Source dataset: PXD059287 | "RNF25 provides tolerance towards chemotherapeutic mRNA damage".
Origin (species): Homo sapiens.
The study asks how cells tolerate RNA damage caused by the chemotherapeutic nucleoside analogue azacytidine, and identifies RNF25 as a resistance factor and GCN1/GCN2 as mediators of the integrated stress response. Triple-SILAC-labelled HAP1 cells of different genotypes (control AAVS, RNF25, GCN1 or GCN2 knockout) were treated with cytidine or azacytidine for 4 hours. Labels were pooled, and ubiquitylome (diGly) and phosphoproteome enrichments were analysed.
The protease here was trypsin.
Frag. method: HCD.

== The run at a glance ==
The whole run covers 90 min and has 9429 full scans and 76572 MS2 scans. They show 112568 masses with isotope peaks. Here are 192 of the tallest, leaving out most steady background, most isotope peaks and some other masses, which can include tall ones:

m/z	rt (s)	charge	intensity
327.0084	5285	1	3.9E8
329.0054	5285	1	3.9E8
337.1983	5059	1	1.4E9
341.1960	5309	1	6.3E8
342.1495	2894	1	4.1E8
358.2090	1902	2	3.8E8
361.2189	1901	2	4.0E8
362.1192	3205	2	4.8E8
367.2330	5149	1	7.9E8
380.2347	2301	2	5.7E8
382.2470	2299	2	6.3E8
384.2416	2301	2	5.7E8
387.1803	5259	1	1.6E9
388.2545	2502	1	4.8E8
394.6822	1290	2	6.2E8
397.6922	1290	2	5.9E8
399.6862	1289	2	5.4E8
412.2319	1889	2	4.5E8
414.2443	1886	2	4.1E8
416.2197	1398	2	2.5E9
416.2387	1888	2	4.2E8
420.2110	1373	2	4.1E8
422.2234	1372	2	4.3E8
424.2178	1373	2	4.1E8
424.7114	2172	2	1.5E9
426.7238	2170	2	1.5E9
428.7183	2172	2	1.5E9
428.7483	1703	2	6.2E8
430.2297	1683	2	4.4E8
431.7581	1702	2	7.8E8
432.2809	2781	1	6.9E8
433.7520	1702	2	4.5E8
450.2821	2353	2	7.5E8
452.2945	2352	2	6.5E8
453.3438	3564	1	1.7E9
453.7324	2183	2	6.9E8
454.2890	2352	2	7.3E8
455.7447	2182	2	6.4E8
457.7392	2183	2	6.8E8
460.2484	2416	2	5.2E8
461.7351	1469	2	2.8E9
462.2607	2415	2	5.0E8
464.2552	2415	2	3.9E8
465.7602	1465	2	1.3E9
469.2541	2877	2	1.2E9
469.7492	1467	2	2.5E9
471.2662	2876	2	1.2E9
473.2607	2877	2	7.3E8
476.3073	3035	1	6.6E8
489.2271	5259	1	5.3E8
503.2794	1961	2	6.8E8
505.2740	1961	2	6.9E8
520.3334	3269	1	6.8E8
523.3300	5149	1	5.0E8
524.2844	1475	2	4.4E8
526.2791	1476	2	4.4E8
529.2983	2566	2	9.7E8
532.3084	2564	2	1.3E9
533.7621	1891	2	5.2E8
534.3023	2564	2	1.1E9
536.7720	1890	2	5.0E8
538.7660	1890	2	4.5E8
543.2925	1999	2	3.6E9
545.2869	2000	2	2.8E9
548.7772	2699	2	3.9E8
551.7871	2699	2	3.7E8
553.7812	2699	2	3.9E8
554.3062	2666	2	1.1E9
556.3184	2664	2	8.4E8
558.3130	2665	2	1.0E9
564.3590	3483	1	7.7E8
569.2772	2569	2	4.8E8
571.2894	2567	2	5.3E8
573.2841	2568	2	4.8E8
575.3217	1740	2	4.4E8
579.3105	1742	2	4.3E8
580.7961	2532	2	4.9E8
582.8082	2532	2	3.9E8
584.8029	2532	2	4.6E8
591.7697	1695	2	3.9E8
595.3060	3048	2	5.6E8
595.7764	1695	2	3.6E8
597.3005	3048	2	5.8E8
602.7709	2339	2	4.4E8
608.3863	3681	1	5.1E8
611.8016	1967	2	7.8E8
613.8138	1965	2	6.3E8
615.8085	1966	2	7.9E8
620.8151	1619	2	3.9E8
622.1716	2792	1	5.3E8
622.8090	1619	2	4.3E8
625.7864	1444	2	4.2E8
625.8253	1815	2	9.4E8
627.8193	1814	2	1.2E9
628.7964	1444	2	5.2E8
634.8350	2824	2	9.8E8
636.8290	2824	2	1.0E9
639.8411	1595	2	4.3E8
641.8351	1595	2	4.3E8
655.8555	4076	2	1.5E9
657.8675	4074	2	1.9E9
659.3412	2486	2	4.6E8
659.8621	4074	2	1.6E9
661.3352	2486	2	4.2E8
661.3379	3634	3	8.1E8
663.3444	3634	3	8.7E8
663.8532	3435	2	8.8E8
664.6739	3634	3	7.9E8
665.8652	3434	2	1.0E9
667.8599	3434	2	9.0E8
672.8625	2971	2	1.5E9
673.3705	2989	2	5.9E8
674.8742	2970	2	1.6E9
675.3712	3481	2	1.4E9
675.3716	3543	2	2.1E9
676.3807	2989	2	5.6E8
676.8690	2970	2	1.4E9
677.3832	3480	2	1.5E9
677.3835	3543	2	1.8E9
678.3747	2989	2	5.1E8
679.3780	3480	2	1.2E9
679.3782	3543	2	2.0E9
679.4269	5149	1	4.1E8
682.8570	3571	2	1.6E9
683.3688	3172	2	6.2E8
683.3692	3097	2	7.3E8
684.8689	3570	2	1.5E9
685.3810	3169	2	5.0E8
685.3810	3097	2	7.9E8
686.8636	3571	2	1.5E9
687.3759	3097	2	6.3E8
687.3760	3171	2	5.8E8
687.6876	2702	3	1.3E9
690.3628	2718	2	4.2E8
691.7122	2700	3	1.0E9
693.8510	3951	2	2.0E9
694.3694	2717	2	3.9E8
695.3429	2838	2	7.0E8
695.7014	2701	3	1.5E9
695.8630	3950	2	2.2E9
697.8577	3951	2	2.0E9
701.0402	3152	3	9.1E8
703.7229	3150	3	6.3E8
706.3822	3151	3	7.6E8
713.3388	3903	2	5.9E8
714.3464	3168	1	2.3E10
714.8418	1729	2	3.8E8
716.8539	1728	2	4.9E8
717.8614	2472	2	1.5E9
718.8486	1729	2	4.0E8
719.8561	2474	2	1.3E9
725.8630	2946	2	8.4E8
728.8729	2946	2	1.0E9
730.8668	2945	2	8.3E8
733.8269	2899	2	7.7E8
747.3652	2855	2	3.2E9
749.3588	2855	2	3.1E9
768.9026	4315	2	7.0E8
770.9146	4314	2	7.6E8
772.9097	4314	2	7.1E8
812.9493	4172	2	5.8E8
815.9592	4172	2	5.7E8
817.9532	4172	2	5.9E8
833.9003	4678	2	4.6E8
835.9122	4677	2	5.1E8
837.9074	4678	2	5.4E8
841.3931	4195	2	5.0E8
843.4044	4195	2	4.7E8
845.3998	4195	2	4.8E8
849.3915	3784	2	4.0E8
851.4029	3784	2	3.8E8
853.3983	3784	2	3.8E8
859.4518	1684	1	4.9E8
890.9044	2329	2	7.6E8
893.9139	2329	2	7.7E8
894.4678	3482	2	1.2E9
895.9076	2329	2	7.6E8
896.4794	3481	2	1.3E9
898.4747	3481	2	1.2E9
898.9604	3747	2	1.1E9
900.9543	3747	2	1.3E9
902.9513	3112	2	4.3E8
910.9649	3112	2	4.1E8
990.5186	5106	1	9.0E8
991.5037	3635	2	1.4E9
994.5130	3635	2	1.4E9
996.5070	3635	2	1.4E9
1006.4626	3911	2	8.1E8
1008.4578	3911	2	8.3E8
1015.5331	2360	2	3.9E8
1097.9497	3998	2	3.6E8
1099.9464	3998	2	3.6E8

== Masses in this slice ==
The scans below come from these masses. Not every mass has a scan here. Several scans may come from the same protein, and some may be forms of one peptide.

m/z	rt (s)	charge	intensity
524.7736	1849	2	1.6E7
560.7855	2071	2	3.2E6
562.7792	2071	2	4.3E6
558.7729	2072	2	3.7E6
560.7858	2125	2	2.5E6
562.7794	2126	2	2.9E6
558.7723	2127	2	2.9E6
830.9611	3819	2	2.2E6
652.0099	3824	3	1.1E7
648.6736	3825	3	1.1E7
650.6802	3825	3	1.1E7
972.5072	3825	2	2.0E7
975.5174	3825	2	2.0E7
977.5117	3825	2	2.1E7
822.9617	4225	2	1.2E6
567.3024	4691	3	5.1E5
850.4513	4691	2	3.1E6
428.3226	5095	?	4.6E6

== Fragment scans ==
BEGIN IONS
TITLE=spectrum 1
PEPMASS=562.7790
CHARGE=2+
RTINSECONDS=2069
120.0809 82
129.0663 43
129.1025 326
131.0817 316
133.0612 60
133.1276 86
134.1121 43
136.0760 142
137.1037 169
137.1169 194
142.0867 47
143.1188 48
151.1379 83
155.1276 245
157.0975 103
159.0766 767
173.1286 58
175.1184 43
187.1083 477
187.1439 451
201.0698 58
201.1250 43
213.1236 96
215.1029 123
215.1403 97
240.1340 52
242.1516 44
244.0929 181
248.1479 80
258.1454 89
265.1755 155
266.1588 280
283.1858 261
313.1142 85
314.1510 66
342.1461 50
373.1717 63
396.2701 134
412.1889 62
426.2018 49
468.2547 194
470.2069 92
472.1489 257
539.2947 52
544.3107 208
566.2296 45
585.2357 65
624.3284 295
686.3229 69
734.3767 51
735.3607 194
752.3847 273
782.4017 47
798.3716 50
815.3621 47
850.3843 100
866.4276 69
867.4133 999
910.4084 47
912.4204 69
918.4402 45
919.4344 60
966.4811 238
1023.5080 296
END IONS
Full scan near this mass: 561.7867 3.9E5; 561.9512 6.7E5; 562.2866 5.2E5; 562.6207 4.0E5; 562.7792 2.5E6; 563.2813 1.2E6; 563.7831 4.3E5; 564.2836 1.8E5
Ions assigned: 129.1025 [int GV-CO], 131.0817 [a(2)], 137.1169 [y(1)-H2O], 155.1276 [y(1)], 157.0975 [int GV], 159.0766 [b(2)], 187.1083 [int VD-CO], 215.1029 [int VD], 240.1340 [b(3)-H2O], 242.1516 [int IQ], 244.0929 [int DQ], 258.1454 [b(3)], 265.1755 [y(2)-H2O], 266.1588 [y(2)-NH3], 283.1858 [y(2)], 314.1510 [int C[+125.0477]I-CO], 342.1461 [int C[+125.0477]I], 373.1717 [b(4)], 396.2701 [y(3)], 470.2069 [int QC[+125.0477]I], 472.1489 [int DQC[+125.0477]], 585.2357 [int DQC[+125.0477]I], 624.3284 [y(4)], 735.3607 [y(5)-NH3], 752.3847 [y(5)], 850.3843 [y(6)-NH3], 867.4133 [y(6)], 966.4811 [y(7)], 1023.5080 [y(8)]
Leading candidate: TGVDQC[+125.0477]IQK[+8.0142]
Match confidence: fairly high, 90%
Protein: Mediator of RNA polymerase II transcription subunit 28 (MED28, Q9H204)

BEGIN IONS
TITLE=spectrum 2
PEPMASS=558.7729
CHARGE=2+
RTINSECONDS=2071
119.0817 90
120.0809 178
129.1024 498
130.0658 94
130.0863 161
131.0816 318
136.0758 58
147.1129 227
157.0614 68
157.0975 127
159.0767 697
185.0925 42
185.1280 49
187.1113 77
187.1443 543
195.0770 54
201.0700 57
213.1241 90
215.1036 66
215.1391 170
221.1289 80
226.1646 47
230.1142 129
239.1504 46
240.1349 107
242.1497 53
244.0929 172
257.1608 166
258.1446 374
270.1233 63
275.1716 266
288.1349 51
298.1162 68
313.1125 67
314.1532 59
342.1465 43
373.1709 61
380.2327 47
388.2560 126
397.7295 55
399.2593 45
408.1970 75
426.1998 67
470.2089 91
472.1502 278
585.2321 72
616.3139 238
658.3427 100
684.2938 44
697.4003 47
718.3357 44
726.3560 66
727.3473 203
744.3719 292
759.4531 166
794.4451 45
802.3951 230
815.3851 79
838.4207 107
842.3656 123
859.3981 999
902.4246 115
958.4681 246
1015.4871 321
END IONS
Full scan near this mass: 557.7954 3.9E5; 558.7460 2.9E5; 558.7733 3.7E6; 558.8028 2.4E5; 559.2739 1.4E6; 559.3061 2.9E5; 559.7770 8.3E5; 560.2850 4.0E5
Compared with scan 1, the neutral mass is about 8.01 Da lighter. Shared peaks include scan 1's b(2), b(3) and b(4). Moved by the same mass: scan 1's y(1) to 147.1129, y(2) to 275.1716, y(3) to 388.2560, y(4) to 616.3139, y(5) to 744.3719.
Ions assigned: 129.1024 [y(1)-H2O], 130.0863 [y(1)-NH3], 131.0816 [a(2)], 147.1129 [y(1)], 157.0975 [int GV], 159.0767 [b(2)], 215.1036 [int VD], 240.1349 [b(3)-H2O], 242.1497 [int IQ], 244.0929 [int DQ], 257.1608 [y(2)-H2O], 258.1446 [b(3)], 275.1716 [y(2)], 314.1532 [int C[+125.0477]I-CO], 342.1465 [int C[+125.0477]I], 373.1709 [b(4)], 388.2560 [y(3)], 470.2089 [int QC[+125.0477]I], 472.1502 [int DQC[+125.0477]], 585.2321 [int DQC[+125.0477]I], 616.3139 [y(4)], 727.3473 [y(5)-NH3], 744.3719 [y(5)], 842.3656 [b(7)], 859.3981 [y(6)], 958.4681 [y(7)], 1015.4871 [y(8)]
Leading candidate: TGVDQC[+125.0477]IQK
Match confidence: fairly high, 90%
Protein: Mediator of RNA polymerase II transcription subunit 28 (MED28, Q9H204)

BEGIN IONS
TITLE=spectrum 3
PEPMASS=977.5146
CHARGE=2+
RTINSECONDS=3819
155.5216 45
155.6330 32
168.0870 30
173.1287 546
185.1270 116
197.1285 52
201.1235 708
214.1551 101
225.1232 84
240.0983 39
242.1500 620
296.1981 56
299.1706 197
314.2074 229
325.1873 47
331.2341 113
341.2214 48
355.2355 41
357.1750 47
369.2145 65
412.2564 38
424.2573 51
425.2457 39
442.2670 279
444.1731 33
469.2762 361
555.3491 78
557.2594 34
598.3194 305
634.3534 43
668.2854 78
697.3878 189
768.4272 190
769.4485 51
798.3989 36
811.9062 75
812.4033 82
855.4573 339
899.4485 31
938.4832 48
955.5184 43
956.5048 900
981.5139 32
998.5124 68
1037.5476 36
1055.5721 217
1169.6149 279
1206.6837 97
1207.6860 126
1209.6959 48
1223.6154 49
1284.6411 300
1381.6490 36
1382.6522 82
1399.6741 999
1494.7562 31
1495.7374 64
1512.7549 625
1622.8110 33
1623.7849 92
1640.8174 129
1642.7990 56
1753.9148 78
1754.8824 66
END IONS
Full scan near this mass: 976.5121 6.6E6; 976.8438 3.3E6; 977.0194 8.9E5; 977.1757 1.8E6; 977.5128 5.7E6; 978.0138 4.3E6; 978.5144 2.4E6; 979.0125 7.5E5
Ions assigned: 173.1287 [a(2)], 185.1270 [y(1)], 201.1235 [b(2)], 214.1551 [int LQ-CO], 242.1500 [int LQ], 296.1981 [b(3)-H2O], 299.1706 [y(2)], 314.2074 [b(3)], 341.2214 [int VLQ], 355.2355 [int LQI], 357.1750 [int QID], 412.2564 [y(3)], 424.2573 [b(4)-H2O], 442.2670 [b(4)], 444.1731 [int DDNV], 469.2762 [y(4)], 555.3491 [b(5)], 598.3194 [y(5)], 697.3878 [y(6)], 768.4272 [y(7)], 811.9062 [y(15)-H2O 2+], 812.4033 [y(15)-NH3 2+], 855.4573 [y(8)], 899.4485 [b(8)], 956.5048 [y(9)], 998.5124 [b(9)], 1055.5721 [y(10)], 1169.6149 [y(11)], 1284.6411 [y(12)], 1381.6490 [y(13)-H2O], 1382.6522 [y(13)-NH3], 1399.6741 [y(13)], 1494.7562 [y(14)-H2O], 1495.7374 [y(14)-NH3], 1512.7549 [y(14)], 1622.8110 [y(15)-H2O], 1623.7849 [y(15)-NH3], 1640.8174 [y(15)]
Leading candidate: TVLQIDDNVTSAVEGINR[Label:13C(6)15N(4)]
Match confidence: high, 99%
Protein: Mitochondrial import receptor subunit TOM34 (TOMM34, Q15785)

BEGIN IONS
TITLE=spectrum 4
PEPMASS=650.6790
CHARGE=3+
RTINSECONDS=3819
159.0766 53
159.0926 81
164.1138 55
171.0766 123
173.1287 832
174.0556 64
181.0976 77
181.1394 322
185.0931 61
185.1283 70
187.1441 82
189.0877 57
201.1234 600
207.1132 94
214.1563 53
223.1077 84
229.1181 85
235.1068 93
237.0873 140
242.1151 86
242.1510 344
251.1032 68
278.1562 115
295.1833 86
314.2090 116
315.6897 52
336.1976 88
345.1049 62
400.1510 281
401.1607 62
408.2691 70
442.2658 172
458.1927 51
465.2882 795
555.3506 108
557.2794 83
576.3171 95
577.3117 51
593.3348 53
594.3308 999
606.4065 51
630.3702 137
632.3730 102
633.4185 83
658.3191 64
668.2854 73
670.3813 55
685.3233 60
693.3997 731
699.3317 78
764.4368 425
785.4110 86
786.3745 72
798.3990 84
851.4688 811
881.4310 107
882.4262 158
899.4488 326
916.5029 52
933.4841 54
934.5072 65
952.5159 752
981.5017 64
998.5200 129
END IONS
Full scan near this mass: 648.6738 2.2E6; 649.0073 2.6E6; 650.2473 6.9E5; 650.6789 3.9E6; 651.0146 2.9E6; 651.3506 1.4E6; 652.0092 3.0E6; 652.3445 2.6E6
Against scan 3, the neutral mass is about 4.00 Da lighter. Shared peaks include scan 3's b(2), b(3), b(4), b(5), b(8) and b(9). Shifted by that mass: that scan's y(4) to 465.2882, y(5) to 594.3308, y(6) to 693.3997, y(7) to 764.4368, y(8) to 851.4688.
Ions assigned: 159.0766 [int SA], 164.1138 [y(1)-NH3], 171.0766 [int TS-H2O], 173.1287 [a(2)], 181.1394 [y(1)], 189.0877 [int TS], 201.1234 [b(2)], 214.1563 [int LQ-CO], 229.1181 [int ID], 242.1510 [int LQ], 278.1562 [y(2)-NH3], 295.1833 [y(2)], 314.2090 [b(3)], 345.1049 [int DDN], 408.2691 [y(3)], 442.2658 [b(4)], 465.2882 [y(4)], 555.3506 [b(5)], 576.3171 [y(5)-H2O], 594.3308 [y(5)], 670.3813 [b(6)], 693.3997 [y(6)], 764.4368 [y(7)], 785.4110 [b(7)], 851.4688 [y(8)], 881.4310 [b(8)-H2O], 882.4262 [b(8)-NH3], 899.4488 [b(8)], 934.5072 [y(9)-H2O], 952.5159 [y(9)], 998.5200 [b(9)]
Leading candidate: TVLQIDDNVTSAVEGINR[Label:13C(6)]
Match confidence: high, 99%
Protein: Mitochondrial import receptor subunit TOM34 (TOMM34, Q15785)

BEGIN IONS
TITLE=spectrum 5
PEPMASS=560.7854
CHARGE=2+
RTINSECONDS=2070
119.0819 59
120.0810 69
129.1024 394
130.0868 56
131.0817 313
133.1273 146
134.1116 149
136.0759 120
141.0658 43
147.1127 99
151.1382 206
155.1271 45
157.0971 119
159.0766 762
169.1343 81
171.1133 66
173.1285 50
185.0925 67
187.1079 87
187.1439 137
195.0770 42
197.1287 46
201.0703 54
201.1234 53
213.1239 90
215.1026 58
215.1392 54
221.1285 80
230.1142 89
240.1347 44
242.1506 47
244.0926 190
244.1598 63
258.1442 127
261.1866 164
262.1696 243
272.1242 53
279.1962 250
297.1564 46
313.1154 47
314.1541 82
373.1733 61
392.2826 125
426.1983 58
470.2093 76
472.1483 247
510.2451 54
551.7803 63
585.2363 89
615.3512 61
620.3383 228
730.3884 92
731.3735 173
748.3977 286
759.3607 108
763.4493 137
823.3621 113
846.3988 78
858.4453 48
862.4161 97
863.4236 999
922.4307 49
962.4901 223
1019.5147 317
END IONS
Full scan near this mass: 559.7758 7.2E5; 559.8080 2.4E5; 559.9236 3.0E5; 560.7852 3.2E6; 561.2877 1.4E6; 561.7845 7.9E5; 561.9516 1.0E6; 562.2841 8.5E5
Against scan 2, this peptide measures about 4.02 Da heavier. Recurring here: scan 2's b(2), b(3) and b(4). Moved by the same mass: that scan's y(1) to 151.1382, y(2) to 279.1962, y(3) to 392.2826, y(4) to 620.3383, y(5) to 748.3977.
Ions assigned: 129.1024 [int GV-CO], 131.0817 [a(2)], 133.1273 [y(1)-H2O], 134.1116 [y(1)-NH3], 141.0658 [b(2)-H2O], 151.1382 [y(1)], 157.0971 [int GV], 159.0766 [b(2)], 187.1079 [int VD-CO], 215.1026 [int VD], 240.1347 [b(3)-H2O], 242.1506 [int IQ], 244.0926 [int DQ], 258.1442 [b(3)], 261.1866 [y(2)-H2O], 262.1696 [y(2)-NH3], 272.1242 [int GVD], 279.1962 [y(2)], 373.1733 [b(4)], 392.2826 [y(3)], 470.2093 [int QC[+125.0477]I], 472.1483 [int DQC[+125.0477]], 551.7803 [parent-H2O 2+], 585.2363 [int DQC[+125.0477]I], 620.3383 [y(4)], 731.3735 [y(5)-NH3], 748.3977 [y(5)], 846.3988 [y(6)-NH3], 863.4236 [y(6)], 962.4901 [y(7)], 1019.5147 [y(8)]
Leading candidate: TGVDQC[+125.0477]IQK[+4.0251]
Match confidence: fairly high, 90%
Protein: Mediator of RNA polymerase II transcription subunit 28 (MED28, Q9H204)

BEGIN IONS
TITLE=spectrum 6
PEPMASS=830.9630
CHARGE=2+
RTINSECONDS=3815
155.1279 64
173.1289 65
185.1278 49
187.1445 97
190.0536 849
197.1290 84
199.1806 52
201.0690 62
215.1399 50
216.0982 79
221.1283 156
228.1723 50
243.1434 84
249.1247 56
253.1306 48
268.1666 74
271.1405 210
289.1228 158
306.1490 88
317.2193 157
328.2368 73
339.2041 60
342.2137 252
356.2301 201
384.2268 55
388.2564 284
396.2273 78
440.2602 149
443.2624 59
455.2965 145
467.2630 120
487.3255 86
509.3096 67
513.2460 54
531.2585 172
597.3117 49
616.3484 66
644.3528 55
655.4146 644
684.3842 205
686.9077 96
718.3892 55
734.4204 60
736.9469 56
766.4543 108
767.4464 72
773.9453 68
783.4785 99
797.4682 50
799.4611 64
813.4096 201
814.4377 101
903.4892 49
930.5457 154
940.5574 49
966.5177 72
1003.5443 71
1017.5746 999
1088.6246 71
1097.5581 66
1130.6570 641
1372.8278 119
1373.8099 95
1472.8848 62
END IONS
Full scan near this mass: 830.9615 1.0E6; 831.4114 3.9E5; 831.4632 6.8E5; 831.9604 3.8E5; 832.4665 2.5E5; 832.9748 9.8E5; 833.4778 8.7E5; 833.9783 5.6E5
Ions assigned: 190.0536 [b(1)], 268.1666 [int PAV], 289.1228 [b(2)], 317.2193 [y(3)], 328.2368 [int K[GG]I-CO], 339.2041 [int PAVA], 342.2137 [int VK[GG]], 356.2301 [int K[GG]I], 388.2564 [y(4)], 396.2273 [int QPAV], 443.2624 [int K[GG]IS], 455.2965 [int VK[GG]I], 467.2630 [b(3)-CH4SO], 487.3255 [y(5)], 509.3096 [int PAVAGI], 513.2460 [b(3)-H2O], 531.2585 [b(3)], 616.3484 [a(4)], 644.3528 [b(4)], 655.4146 [y(7)], 686.9077 [y(12) 2+], 766.4543 [y(8)-NH3], 783.4785 [y(8)], 930.5457 [y(9)], 1017.5746 [y(10)], 1130.6570 [y(11)]
Leading candidate: [Acetyl]-M[Oxidation]VK[GG]ISFQPAVAGIK
Match confidence: high, 99%
Protein: Integral membrane protein 2C (ITM2C, Q9NQX7)

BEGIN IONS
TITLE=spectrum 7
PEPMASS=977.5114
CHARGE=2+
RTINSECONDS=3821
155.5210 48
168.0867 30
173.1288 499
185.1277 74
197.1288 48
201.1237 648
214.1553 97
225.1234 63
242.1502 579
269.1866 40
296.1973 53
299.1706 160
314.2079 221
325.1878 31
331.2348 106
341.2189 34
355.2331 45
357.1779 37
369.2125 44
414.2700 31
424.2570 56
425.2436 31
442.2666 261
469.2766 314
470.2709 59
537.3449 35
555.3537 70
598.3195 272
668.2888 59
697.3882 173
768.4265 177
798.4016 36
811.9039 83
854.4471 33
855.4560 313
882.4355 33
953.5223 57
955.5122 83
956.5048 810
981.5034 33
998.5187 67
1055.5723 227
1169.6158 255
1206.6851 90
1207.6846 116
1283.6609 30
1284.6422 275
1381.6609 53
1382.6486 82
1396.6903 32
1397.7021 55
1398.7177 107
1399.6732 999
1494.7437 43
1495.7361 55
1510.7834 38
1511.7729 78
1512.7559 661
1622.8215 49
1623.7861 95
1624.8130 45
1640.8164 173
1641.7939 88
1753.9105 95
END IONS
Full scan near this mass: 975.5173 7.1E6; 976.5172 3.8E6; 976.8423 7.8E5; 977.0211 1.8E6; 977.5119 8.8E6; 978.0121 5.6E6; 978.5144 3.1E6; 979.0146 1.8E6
The same precursor as scan 3 and at about the same time. Shared peaks include that scan's y(8), y(9), y(10), y(11), y(12), y(13), y(14) and y(15).
Ions assigned: 173.1288 [a(2)], 185.1277 [y(1)], 201.1237 [b(2)], 214.1553 [int LQ-CO], 242.1502 [int LQ], 296.1973 [b(3)-H2O], 299.1706 [y(2)], 314.2079 [b(3)], 341.2189 [int VLQ], 355.2331 [int LQI], 357.1779 [int QID], 414.2700 [a(4)], 424.2570 [b(4)-H2O], 425.2436 [b(4)-NH3], 442.2666 [b(4)], 469.2766 [y(4)], 537.3449 [b(5)-H2O], 555.3537 [b(5)], 598.3195 [y(5)], 697.3882 [y(6)], 768.4265 [y(7)], 811.9039 [y(15)-H2O 2+], 855.4560 [y(8)], 956.5048 [y(9)], 998.5187 [b(9)], 1055.5723 [y(10)], 1169.6158 [y(11)], 1284.6422 [y(12)], 1381.6609 [y(13)-H2O], 1382.6486 [y(13)-NH3], 1399.6732 [y(13)], 1494.7437 [y(14)-H2O], 1495.7361 [y(14)-NH3], 1512.7559 [y(14)], 1623.7861 [y(15)-NH3], 1640.8164 [y(15)], 1753.9105 [y(16)]
Leading candidate: TVLQIDDNVTSAVEGINR[Label:13C(6)15N(4)]
Match confidence: high, 99%
Protein: Mitochondrial import receptor subunit TOM34 (TOMM34, Q15785)

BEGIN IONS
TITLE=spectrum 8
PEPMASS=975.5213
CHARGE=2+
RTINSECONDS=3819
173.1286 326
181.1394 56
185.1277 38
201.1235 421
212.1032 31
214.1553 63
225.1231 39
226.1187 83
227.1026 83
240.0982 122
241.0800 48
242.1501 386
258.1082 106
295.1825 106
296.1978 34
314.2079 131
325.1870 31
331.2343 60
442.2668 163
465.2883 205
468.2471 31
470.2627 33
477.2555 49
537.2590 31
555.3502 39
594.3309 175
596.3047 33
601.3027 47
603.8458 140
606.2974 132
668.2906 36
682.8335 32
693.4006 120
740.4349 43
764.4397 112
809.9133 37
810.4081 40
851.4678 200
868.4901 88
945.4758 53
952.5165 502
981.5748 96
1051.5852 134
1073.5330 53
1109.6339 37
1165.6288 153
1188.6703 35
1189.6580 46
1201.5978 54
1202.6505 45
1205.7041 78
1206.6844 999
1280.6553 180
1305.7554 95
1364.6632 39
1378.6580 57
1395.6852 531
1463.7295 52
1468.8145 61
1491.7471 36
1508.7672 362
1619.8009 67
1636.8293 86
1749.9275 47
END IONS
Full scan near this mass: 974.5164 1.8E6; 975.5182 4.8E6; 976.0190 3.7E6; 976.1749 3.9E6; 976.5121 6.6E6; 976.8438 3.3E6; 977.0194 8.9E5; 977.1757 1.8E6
Same neutral mass as scan 4, at another charge and at about the same time. The peaks in common include scan 4's y(1), y(2), y(4), y(5), y(6), y(7), y(8) and y(9).
Ions assigned: 173.1286 [a(2)], 181.1394 [y(1)], 201.1235 [b(2)], 214.1553 [int LQ-CO], 242.1501 [int LQ], 295.1825 [y(2)], 296.1978 [b(3)-H2O], 314.2079 [b(3)], 442.2668 [b(4)], 465.2883 [y(4)], 468.2471 [y(9)-NH3 2+], 470.2627 [int LQID], 555.3502 [b(5)], 594.3309 [y(5)], 693.4006 [y(6)], 764.4397 [y(7)], 809.9133 [y(15)-H2O 2+], 810.4081 [y(15)-NH3 2+], 851.4678 [y(8)], 952.5165 [y(9)], 1051.5852 [y(10)], 1165.6288 [y(11)], 1280.6553 [y(12)], 1378.6580 [y(13)-NH3], 1395.6852 [y(13)], 1491.7471 [y(14)-NH3], 1508.7672 [y(14)], 1619.8009 [y(15)-NH3], 1636.8293 [y(15)]
Leading candidate: TVLQIDDNVTSAVEGINR[Label:13C(6)]
Match confidence: high, 99%
Protein: Mitochondrial import receptor subunit TOM34 (TOMM34, Q15785)

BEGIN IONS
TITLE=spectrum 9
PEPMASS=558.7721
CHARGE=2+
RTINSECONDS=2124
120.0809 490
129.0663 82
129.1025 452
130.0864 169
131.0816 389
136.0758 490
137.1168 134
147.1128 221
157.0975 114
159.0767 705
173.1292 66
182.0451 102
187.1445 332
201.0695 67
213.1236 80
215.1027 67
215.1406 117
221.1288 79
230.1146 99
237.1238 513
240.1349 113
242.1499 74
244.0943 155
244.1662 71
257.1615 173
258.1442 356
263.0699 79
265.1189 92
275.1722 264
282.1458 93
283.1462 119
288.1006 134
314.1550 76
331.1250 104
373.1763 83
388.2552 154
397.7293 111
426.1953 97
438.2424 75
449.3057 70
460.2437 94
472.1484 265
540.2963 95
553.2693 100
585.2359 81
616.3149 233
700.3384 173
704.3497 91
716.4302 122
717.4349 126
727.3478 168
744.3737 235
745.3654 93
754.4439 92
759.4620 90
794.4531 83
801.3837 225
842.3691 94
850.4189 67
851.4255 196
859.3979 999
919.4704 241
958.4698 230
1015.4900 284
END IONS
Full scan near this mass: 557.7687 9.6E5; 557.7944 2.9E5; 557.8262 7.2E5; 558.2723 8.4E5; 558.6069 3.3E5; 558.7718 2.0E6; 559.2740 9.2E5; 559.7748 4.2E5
Same precursor as scan 2. Recurring here: scan 2's y(1), y(2), y(3), y(4), y(5), y(6), y(7) and y(8).
Ions assigned: 129.1025 [y(1)-H2O], 130.0864 [y(1)-NH3], 131.0816 [a(2)], 147.1128 [y(1)], 157.0975 [int GV], 159.0767 [b(2)], 215.1027 [int VD], 240.1349 [b(3)-H2O], 242.1499 [int IQ], 244.0943 [int DQ], 257.1615 [y(2)-H2O], 258.1442 [b(3)], 275.1722 [y(2)], 373.1763 [b(4)], 388.2552 [y(3)], 472.1484 [int DQC[+125.0477]], 585.2359 [int DQC[+125.0477]I], 616.3149 [y(4)], 727.3478 [y(5)-NH3], 744.3737 [y(5)], 842.3691 [b(7)], 859.3979 [y(6)], 958.4698 [y(7)], 1015.4900 [y(8)]
Leading candidate: TGVDQC[+125.0477]IQK
Match confidence: fairly high, 90%
Protein: Mediator of RNA polymerase II transcription subunit 28 (MED28, Q9H204)

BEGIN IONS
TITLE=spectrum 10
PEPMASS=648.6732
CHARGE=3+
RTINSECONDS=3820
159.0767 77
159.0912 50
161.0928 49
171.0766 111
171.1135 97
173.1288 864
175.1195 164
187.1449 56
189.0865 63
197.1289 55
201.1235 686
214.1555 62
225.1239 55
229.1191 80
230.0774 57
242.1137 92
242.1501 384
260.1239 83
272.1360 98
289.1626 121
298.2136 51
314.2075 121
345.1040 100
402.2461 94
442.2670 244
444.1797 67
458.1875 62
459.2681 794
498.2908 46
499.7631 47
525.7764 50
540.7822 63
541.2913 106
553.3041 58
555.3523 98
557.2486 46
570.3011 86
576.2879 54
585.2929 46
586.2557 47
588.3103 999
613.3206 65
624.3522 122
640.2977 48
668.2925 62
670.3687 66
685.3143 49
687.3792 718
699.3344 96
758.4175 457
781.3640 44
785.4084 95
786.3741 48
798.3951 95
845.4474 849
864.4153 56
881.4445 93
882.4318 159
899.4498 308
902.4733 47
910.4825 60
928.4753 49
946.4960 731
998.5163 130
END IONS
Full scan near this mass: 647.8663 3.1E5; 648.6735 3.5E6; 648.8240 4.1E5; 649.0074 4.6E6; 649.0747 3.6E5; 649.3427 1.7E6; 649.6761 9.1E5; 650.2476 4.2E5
Relative to scan 4, the neutral mass is about 6.02 Da lighter. Shared peaks include that scan's b(2), b(3), b(4), b(5), b(7), b(8) and b(9). Moved by the same mass: that scan's y(1) to 175.1195, y(2) to 289.1626, y(3) to 402.2461, y(4) to 459.2681, y(5) to 588.3103.
Ions assigned: 159.0767 [int SA], 161.0928 [int TS-CO], 171.0766 [int TS-H2O], 171.1135 [int AV], 173.1288 [a(2)], 175.1195 [y(1)], 189.0865 [int TS], 201.1235 [b(2)], 214.1555 [int LQ-CO], 229.1191 [int ID], 230.0774 [int DN], 242.1137 [int TSA-H2O], 242.1501 [int LQ], 260.1239 [int TSA], 272.1360 [y(2)-NH3], 289.1626 [y(2)], 314.2075 [b(3)], 345.1040 [int DDN], 402.2461 [y(3)], 442.2670 [b(4)], 458.1875 [int IDDN], 459.2681 [y(4)], 555.3523 [b(5)], 570.3011 [y(5)-H2O], 588.3103 [y(5)], 687.3792 [y(6)], 758.4175 [y(7)], 785.4084 [b(7)], 845.4474 [y(8)], 881.4445 [b(8)-H2O], 899.4498 [b(8)], 946.4960 [y(9)], 998.5163 [b(9)]
Leading candidate: TVLQIDDNVTSAVEGINR
Match confidence: high, 99%
Protein: Mitochondrial import receptor subunit TOM34 (TOMM34, Q15785)

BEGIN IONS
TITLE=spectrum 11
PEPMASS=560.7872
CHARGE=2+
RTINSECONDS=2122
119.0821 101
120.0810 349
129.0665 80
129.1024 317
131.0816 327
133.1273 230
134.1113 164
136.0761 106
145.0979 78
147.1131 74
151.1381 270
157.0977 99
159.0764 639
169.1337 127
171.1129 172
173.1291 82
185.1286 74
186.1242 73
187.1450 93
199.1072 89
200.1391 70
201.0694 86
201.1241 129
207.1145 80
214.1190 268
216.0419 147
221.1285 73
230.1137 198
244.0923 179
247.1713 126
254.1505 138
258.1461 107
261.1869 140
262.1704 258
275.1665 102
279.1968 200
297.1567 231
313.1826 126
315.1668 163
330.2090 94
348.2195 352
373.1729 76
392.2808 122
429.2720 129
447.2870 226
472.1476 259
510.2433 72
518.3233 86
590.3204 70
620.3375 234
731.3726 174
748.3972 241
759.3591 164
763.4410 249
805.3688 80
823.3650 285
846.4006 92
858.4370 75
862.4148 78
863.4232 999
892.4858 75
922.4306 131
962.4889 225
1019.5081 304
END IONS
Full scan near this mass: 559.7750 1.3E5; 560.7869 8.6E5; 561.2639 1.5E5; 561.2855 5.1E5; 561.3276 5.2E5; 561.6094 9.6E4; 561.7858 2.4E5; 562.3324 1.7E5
Same precursor as scan 5. Shared peaks include that scan's y(1), y(2), y(3), y(4), y(5), y(6), y(7) and y(8).
Ions assigned: 131.0816 [a(2)], 133.1273 [y(1)-H2O], 134.1113 [y(1)-NH3], 151.1381 [y(1)], 159.0764 [b(2)], 258.1461 [b(3)], 261.1869 [y(2)-H2O], 262.1704 [y(2)-NH3], 279.1968 [y(2)], 373.1729 [b(4)], 392.2808 [y(3)], 472.1476 [int DQC[+125.0477]], 620.3375 [y(4)], 731.3726 [y(5)-NH3], 748.3972 [y(5)], 846.4006 [y(6)-NH3], 863.4232 [y(6)], 962.4889 [y(7)], 1019.5081 [y(8)]
Leading candidate: TGVDQC[+125.0477]IQK[+4.0251]
Match confidence: fairly high, 90%
Protein: Mediator of RNA polymerase II transcription subunit 28 (MED28, Q9H204)

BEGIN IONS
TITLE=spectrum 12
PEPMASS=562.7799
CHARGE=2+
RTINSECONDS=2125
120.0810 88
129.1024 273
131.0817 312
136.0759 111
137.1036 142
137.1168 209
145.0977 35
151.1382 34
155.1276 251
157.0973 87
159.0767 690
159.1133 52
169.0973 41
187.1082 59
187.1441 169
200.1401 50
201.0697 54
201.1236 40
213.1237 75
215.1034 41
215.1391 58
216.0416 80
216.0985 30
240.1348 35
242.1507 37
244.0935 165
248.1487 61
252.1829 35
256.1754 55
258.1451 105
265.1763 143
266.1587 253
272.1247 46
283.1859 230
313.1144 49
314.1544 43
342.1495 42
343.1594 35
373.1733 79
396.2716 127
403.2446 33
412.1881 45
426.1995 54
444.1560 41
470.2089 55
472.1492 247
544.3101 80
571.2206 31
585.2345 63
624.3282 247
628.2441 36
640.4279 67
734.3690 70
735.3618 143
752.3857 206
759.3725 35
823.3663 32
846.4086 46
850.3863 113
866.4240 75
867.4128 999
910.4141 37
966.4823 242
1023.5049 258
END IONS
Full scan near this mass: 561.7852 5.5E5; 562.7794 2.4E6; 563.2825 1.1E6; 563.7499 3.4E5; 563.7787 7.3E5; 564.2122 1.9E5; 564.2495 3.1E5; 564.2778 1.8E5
The same precursor as scan 1. Shared peaks include that scan's y(1), y(2), y(3), y(4), y(5), y(6), y(7) and y(8).
Ions assigned: 129.1024 [int GV-CO], 131.0817 [a(2)], 137.1168 [y(1)-H2O], 155.1276 [y(1)], 157.0973 [int GV], 159.0767 [b(2)], 187.1082 [int VD-CO], 215.1034 [int VD], 216.0985 [int DQ-CO], 240.1348 [b(3)-H2O], 242.1507 [int IQ], 244.0935 [int DQ], 258.1451 [b(3)], 265.1763 [y(2)-H2O], 266.1587 [y(2)-NH3], 272.1247 [int GVD], 283.1859 [y(2)], 314.1544 [int C[+125.0477]I-CO], 342.1495 [int C[+125.0477]I], 343.1594 [int VDQ], 373.1733 [b(4)], 396.2716 [y(3)], 470.2089 [int QC[+125.0477]I], 472.1492 [int DQC[+125.0477]], 571.2206 [int VDQC[+125.0477]], 585.2345 [int DQC[+125.0477]I], 624.3282 [y(4)], 735.3618 [y(5)-NH3], 752.3857 [y(5)], 850.3863 [y(6)-NH3], 867.4128 [y(6)], 966.4823 [y(7)], 1023.5049 [y(8)]
Leading candidate: TGVDQC[+125.0477]IQK[+8.0142]
Match confidence: fairly high, 90%
Protein: Mediator of RNA polymerase II transcription subunit 28 (MED28, Q9H204)

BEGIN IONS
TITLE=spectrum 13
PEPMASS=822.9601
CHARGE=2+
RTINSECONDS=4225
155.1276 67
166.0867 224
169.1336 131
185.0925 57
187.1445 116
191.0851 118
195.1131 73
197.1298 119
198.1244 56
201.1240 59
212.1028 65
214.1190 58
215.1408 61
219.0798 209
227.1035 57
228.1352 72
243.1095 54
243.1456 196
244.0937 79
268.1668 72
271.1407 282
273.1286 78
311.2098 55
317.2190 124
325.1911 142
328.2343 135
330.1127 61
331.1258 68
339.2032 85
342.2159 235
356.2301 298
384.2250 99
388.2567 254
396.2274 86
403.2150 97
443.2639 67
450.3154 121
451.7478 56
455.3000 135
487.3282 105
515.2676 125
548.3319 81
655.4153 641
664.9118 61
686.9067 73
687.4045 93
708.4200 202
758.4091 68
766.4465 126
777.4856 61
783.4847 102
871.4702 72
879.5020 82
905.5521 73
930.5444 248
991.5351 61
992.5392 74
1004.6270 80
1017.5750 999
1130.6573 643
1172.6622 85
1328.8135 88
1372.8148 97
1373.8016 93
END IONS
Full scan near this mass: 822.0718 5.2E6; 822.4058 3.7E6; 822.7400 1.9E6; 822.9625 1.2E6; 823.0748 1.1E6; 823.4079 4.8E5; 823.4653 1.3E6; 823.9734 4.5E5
Compared with scan 6, this peptide measures about 16.01 Da lighter. Shared peaks include scan 6's y(4), y(5), y(7), y(8), y(9), y(10), y(11) and y(12) 2+.
Ions assigned: 201.1240 [int IS], 228.1352 [int VAG], 268.1668 [int PAV], 273.1286 [b(2)], 317.2190 [y(3)], 328.2343 [int K[GG]I-CO], 339.2032 [int PAVA], 342.2159 [int VK[GG]], 356.2301 [int K[GG]I], 388.2567 [y(4)], 396.2274 [int QPAV], 443.2639 [int K[GG]IS], 455.3000 [int VK[GG]I], 487.3282 [y(5)], 515.2676 [b(3)], 655.4153 [y(7)], 686.9067 [y(12) 2+], 687.4045 [y(12) 2+ isotope], 766.4465 [y(8)-NH3], 783.4847 [y(8)], 930.5444 [y(9)], 1017.5750 [y(10)], 1130.6573 [y(11)], 1372.8148 [y(12)]
Leading candidate: [Acetyl]-MVK[GG]ISFQPAVAGIK
Match confidence: high, 99%
Protein: Integral membrane protein 2C (ITM2C, Q9NQX7)

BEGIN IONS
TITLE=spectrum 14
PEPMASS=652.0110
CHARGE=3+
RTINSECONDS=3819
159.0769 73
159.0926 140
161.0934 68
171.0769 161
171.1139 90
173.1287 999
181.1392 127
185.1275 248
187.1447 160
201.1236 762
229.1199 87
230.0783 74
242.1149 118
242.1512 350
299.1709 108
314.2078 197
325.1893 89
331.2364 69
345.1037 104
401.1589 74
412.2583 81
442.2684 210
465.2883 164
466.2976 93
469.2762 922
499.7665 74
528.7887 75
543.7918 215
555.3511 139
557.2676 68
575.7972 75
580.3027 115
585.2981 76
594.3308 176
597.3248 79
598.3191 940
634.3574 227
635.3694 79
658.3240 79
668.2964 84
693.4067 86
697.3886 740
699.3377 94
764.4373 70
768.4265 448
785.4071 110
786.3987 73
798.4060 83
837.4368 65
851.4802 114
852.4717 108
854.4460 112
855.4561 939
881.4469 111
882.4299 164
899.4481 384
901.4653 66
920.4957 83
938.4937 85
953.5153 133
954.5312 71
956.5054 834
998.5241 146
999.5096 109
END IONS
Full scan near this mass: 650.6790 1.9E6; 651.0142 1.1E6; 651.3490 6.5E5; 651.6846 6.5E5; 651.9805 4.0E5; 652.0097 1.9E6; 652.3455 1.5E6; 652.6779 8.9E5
The same neutral mass as scan 7, in a different charge state and at about the same time. Recurring here: that scan's y(1), y(2), y(4), y(5), y(6), y(7), y(8) and y(9).
Ions assigned: 159.0769 [int SA], 171.1139 [int AV], 173.1287 [a(2)], 185.1275 [y(1)], 201.1236 [b(2)], 229.1199 [int ID], 230.0783 [int DN], 242.1512 [int LQ], 299.1709 [y(2)], 314.2078 [b(3)], 345.1037 [int DDN], 412.2583 [y(3)], 442.2684 [b(4)], 469.2762 [y(4)], 555.3511 [b(5)], 580.3027 [y(5)-H2O], 598.3191 [y(5)], 697.3886 [y(6)], 768.4265 [y(7)], 785.4071 [b(7)], 855.4561 [y(8)], 882.4299 [b(8)-NH3], 899.4481 [b(8)], 938.4937 [y(9)-H2O], 956.5054 [y(9)], 998.5241 [b(9)]
Leading candidate: TVLQIDDNVTSAVEGINR[Label:13C(6)15N(4)]
Match confidence: high, 99%
Protein: Mitochondrial import receptor subunit TOM34 (TOMM34, Q15785)

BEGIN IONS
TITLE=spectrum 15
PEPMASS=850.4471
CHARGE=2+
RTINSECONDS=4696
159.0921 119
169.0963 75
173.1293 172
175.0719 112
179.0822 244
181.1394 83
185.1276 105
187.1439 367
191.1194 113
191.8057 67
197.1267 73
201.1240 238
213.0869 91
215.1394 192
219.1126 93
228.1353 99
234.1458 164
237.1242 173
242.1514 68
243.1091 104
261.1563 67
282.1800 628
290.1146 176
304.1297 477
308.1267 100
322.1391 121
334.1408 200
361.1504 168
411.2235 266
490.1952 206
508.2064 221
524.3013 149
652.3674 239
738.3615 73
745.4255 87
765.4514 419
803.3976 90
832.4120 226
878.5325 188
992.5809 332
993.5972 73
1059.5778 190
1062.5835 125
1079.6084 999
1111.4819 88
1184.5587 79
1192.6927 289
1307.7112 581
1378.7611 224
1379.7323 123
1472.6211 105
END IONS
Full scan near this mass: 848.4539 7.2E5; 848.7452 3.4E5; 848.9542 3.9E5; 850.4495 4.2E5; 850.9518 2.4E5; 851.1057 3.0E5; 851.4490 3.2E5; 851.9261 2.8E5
Ions assigned: 173.1293 [int IS-CO], 175.0719 [b(2)], 185.1276 [y(1)], 191.1194 [int FA-CO], 201.1240 [int IS], 219.1126 [int FA], 228.1353 [int NL], 242.1514 [int LQ], 282.1800 [y(2)], 304.1297 [b(3)-H2O], 322.1391 [b(3)], 334.1408 [int FAD], 411.2235 [y(3)], 490.1952 [b(5)-H2O], 508.2064 [b(5)], 524.3013 [y(4)], 652.3674 [y(5)], 765.4514 [y(6)], 878.5325 [y(7)], 992.5809 [y(8)], 1062.5835 [y(9)-NH3], 1079.6084 [y(9)], 1192.6927 [y(10)], 1307.7112 [y(11)], 1378.7611 [y(12)]
Leading candidate: SSFADISNLLQIEPR[Label:13C(6)15N(4)]
Match confidence: high, 99%
Protein: Mitochondrial import receptor subunit TOM34 (TOMM34, Q15785)

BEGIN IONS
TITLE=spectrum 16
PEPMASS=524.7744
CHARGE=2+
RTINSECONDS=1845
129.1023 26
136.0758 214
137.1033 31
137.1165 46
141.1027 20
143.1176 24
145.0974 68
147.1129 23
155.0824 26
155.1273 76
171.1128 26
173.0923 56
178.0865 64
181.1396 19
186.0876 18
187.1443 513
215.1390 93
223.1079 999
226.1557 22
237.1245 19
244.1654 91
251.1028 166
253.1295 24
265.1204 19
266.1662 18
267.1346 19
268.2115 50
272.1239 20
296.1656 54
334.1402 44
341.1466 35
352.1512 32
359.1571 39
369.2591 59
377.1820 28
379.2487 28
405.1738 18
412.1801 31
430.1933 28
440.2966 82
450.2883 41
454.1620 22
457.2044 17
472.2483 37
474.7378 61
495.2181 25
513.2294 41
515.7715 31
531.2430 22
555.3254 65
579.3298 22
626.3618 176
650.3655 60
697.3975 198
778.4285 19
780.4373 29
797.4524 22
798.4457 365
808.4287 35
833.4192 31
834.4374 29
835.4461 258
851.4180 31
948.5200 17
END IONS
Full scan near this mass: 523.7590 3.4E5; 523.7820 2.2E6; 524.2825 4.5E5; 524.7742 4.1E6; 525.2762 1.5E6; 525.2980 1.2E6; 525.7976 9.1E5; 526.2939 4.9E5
Ions assigned: 136.0758 [immonium Y], 137.1165 [y(1)-H2O], 145.0974 [int TA-CO], 155.0824 [int TA-H2O], 155.1273 [y(1)], 173.0923 [int TA], 187.1443 [int TL-CO], 215.1390 [int TL], 223.1079 [a(2)], 237.1245 [int YT-CO], 251.1028 [b(2)], 265.1204 [int YT], 268.2115 [y(2)], 334.1402 [b(3)-H2O], 352.1512 [b(3)], 359.1571 [int TAAD], 369.2591 [y(3)], 405.1738 [b(4)-H2O], 440.2966 [y(4)], 472.2483 [y(9)-H2O 2+], 515.7715 [parent-H2O 2+], 555.3254 [y(5)], 626.3618 [y(6)], 697.3975 [y(7)], 780.4373 [y(8)-H2O], 798.4457 [y(8)]
Leading candidate: SYTAADATLK[Label:13C(6)15N(2)]
Match confidence: high, 99%
Protein: Ubiquitin-like modifier-activating enzyme 6 (UBA6, A0AVT1)

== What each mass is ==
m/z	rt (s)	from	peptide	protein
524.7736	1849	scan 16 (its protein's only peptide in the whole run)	SYTAADATLK[Label:13C(6)15N(2)]	UBA6 (rests on one peptide)
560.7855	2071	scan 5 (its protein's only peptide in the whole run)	TGVDQC[+125.0477]IQK[+4.0251]	MED28 (rests on one peptide)
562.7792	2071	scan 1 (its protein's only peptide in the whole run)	TGVDQC[+125.0477]IQK[+8.0142]	MED28 (rests on one peptide)
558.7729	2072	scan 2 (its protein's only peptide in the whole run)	TGVDQC[+125.0477]IQK	MED28 (rests on one peptide)
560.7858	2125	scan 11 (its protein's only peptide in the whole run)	TGVDQC[+125.0477]IQK[+4.0251]	MED28 (rests on one peptide)
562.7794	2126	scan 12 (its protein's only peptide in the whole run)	TGVDQC[+125.0477]IQK[+8.0142]	MED28 (rests on one peptide)
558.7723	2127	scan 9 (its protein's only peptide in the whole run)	TGVDQC[+125.0477]IQK	MED28 (rests on one peptide)
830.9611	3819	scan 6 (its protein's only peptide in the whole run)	[Acetyl]-M[Oxidation]VK[GG]ISFQPAVAGIK	ITM2C (rests on one peptide)
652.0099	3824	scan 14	TVLQIDDNVTSAVEGINR[Label:13C(6)15N(4)]	TOMM34
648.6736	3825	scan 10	TVLQIDDNVTSAVEGINR	TOMM34
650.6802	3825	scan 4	TVLQIDDNVTSAVEGINR[Label:13C(6)]	TOMM34
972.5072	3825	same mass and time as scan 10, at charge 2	TVLQIDDNVTSAVEGINR	TOMM34
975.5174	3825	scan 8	TVLQIDDNVTSAVEGINR[Label:13C(6)]	TOMM34
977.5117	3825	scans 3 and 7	TVLQIDDNVTSAVEGINR[Label:13C(6)15N(4)]	TOMM34
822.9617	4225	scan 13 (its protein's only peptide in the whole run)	[Acetyl]-MVK[GG]ISFQPAVAGIK	ITM2C (rests on one peptide)
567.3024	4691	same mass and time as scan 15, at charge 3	SSFADISNLLQIEPR[Label:13C(6)15N(4)]	TOMM34
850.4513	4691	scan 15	SSFADISNLLQIEPR[Label:13C(6)15N(4)]	TOMM34
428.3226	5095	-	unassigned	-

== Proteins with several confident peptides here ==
- Scans 3, 4, 7, 8, 10, 14 and 15: 2 peptides of Mitochondrial import receptor subunit TOM34 (TOMM34, Q15785). These scans cover residues 110-127 and 279-293 of its 309 residues.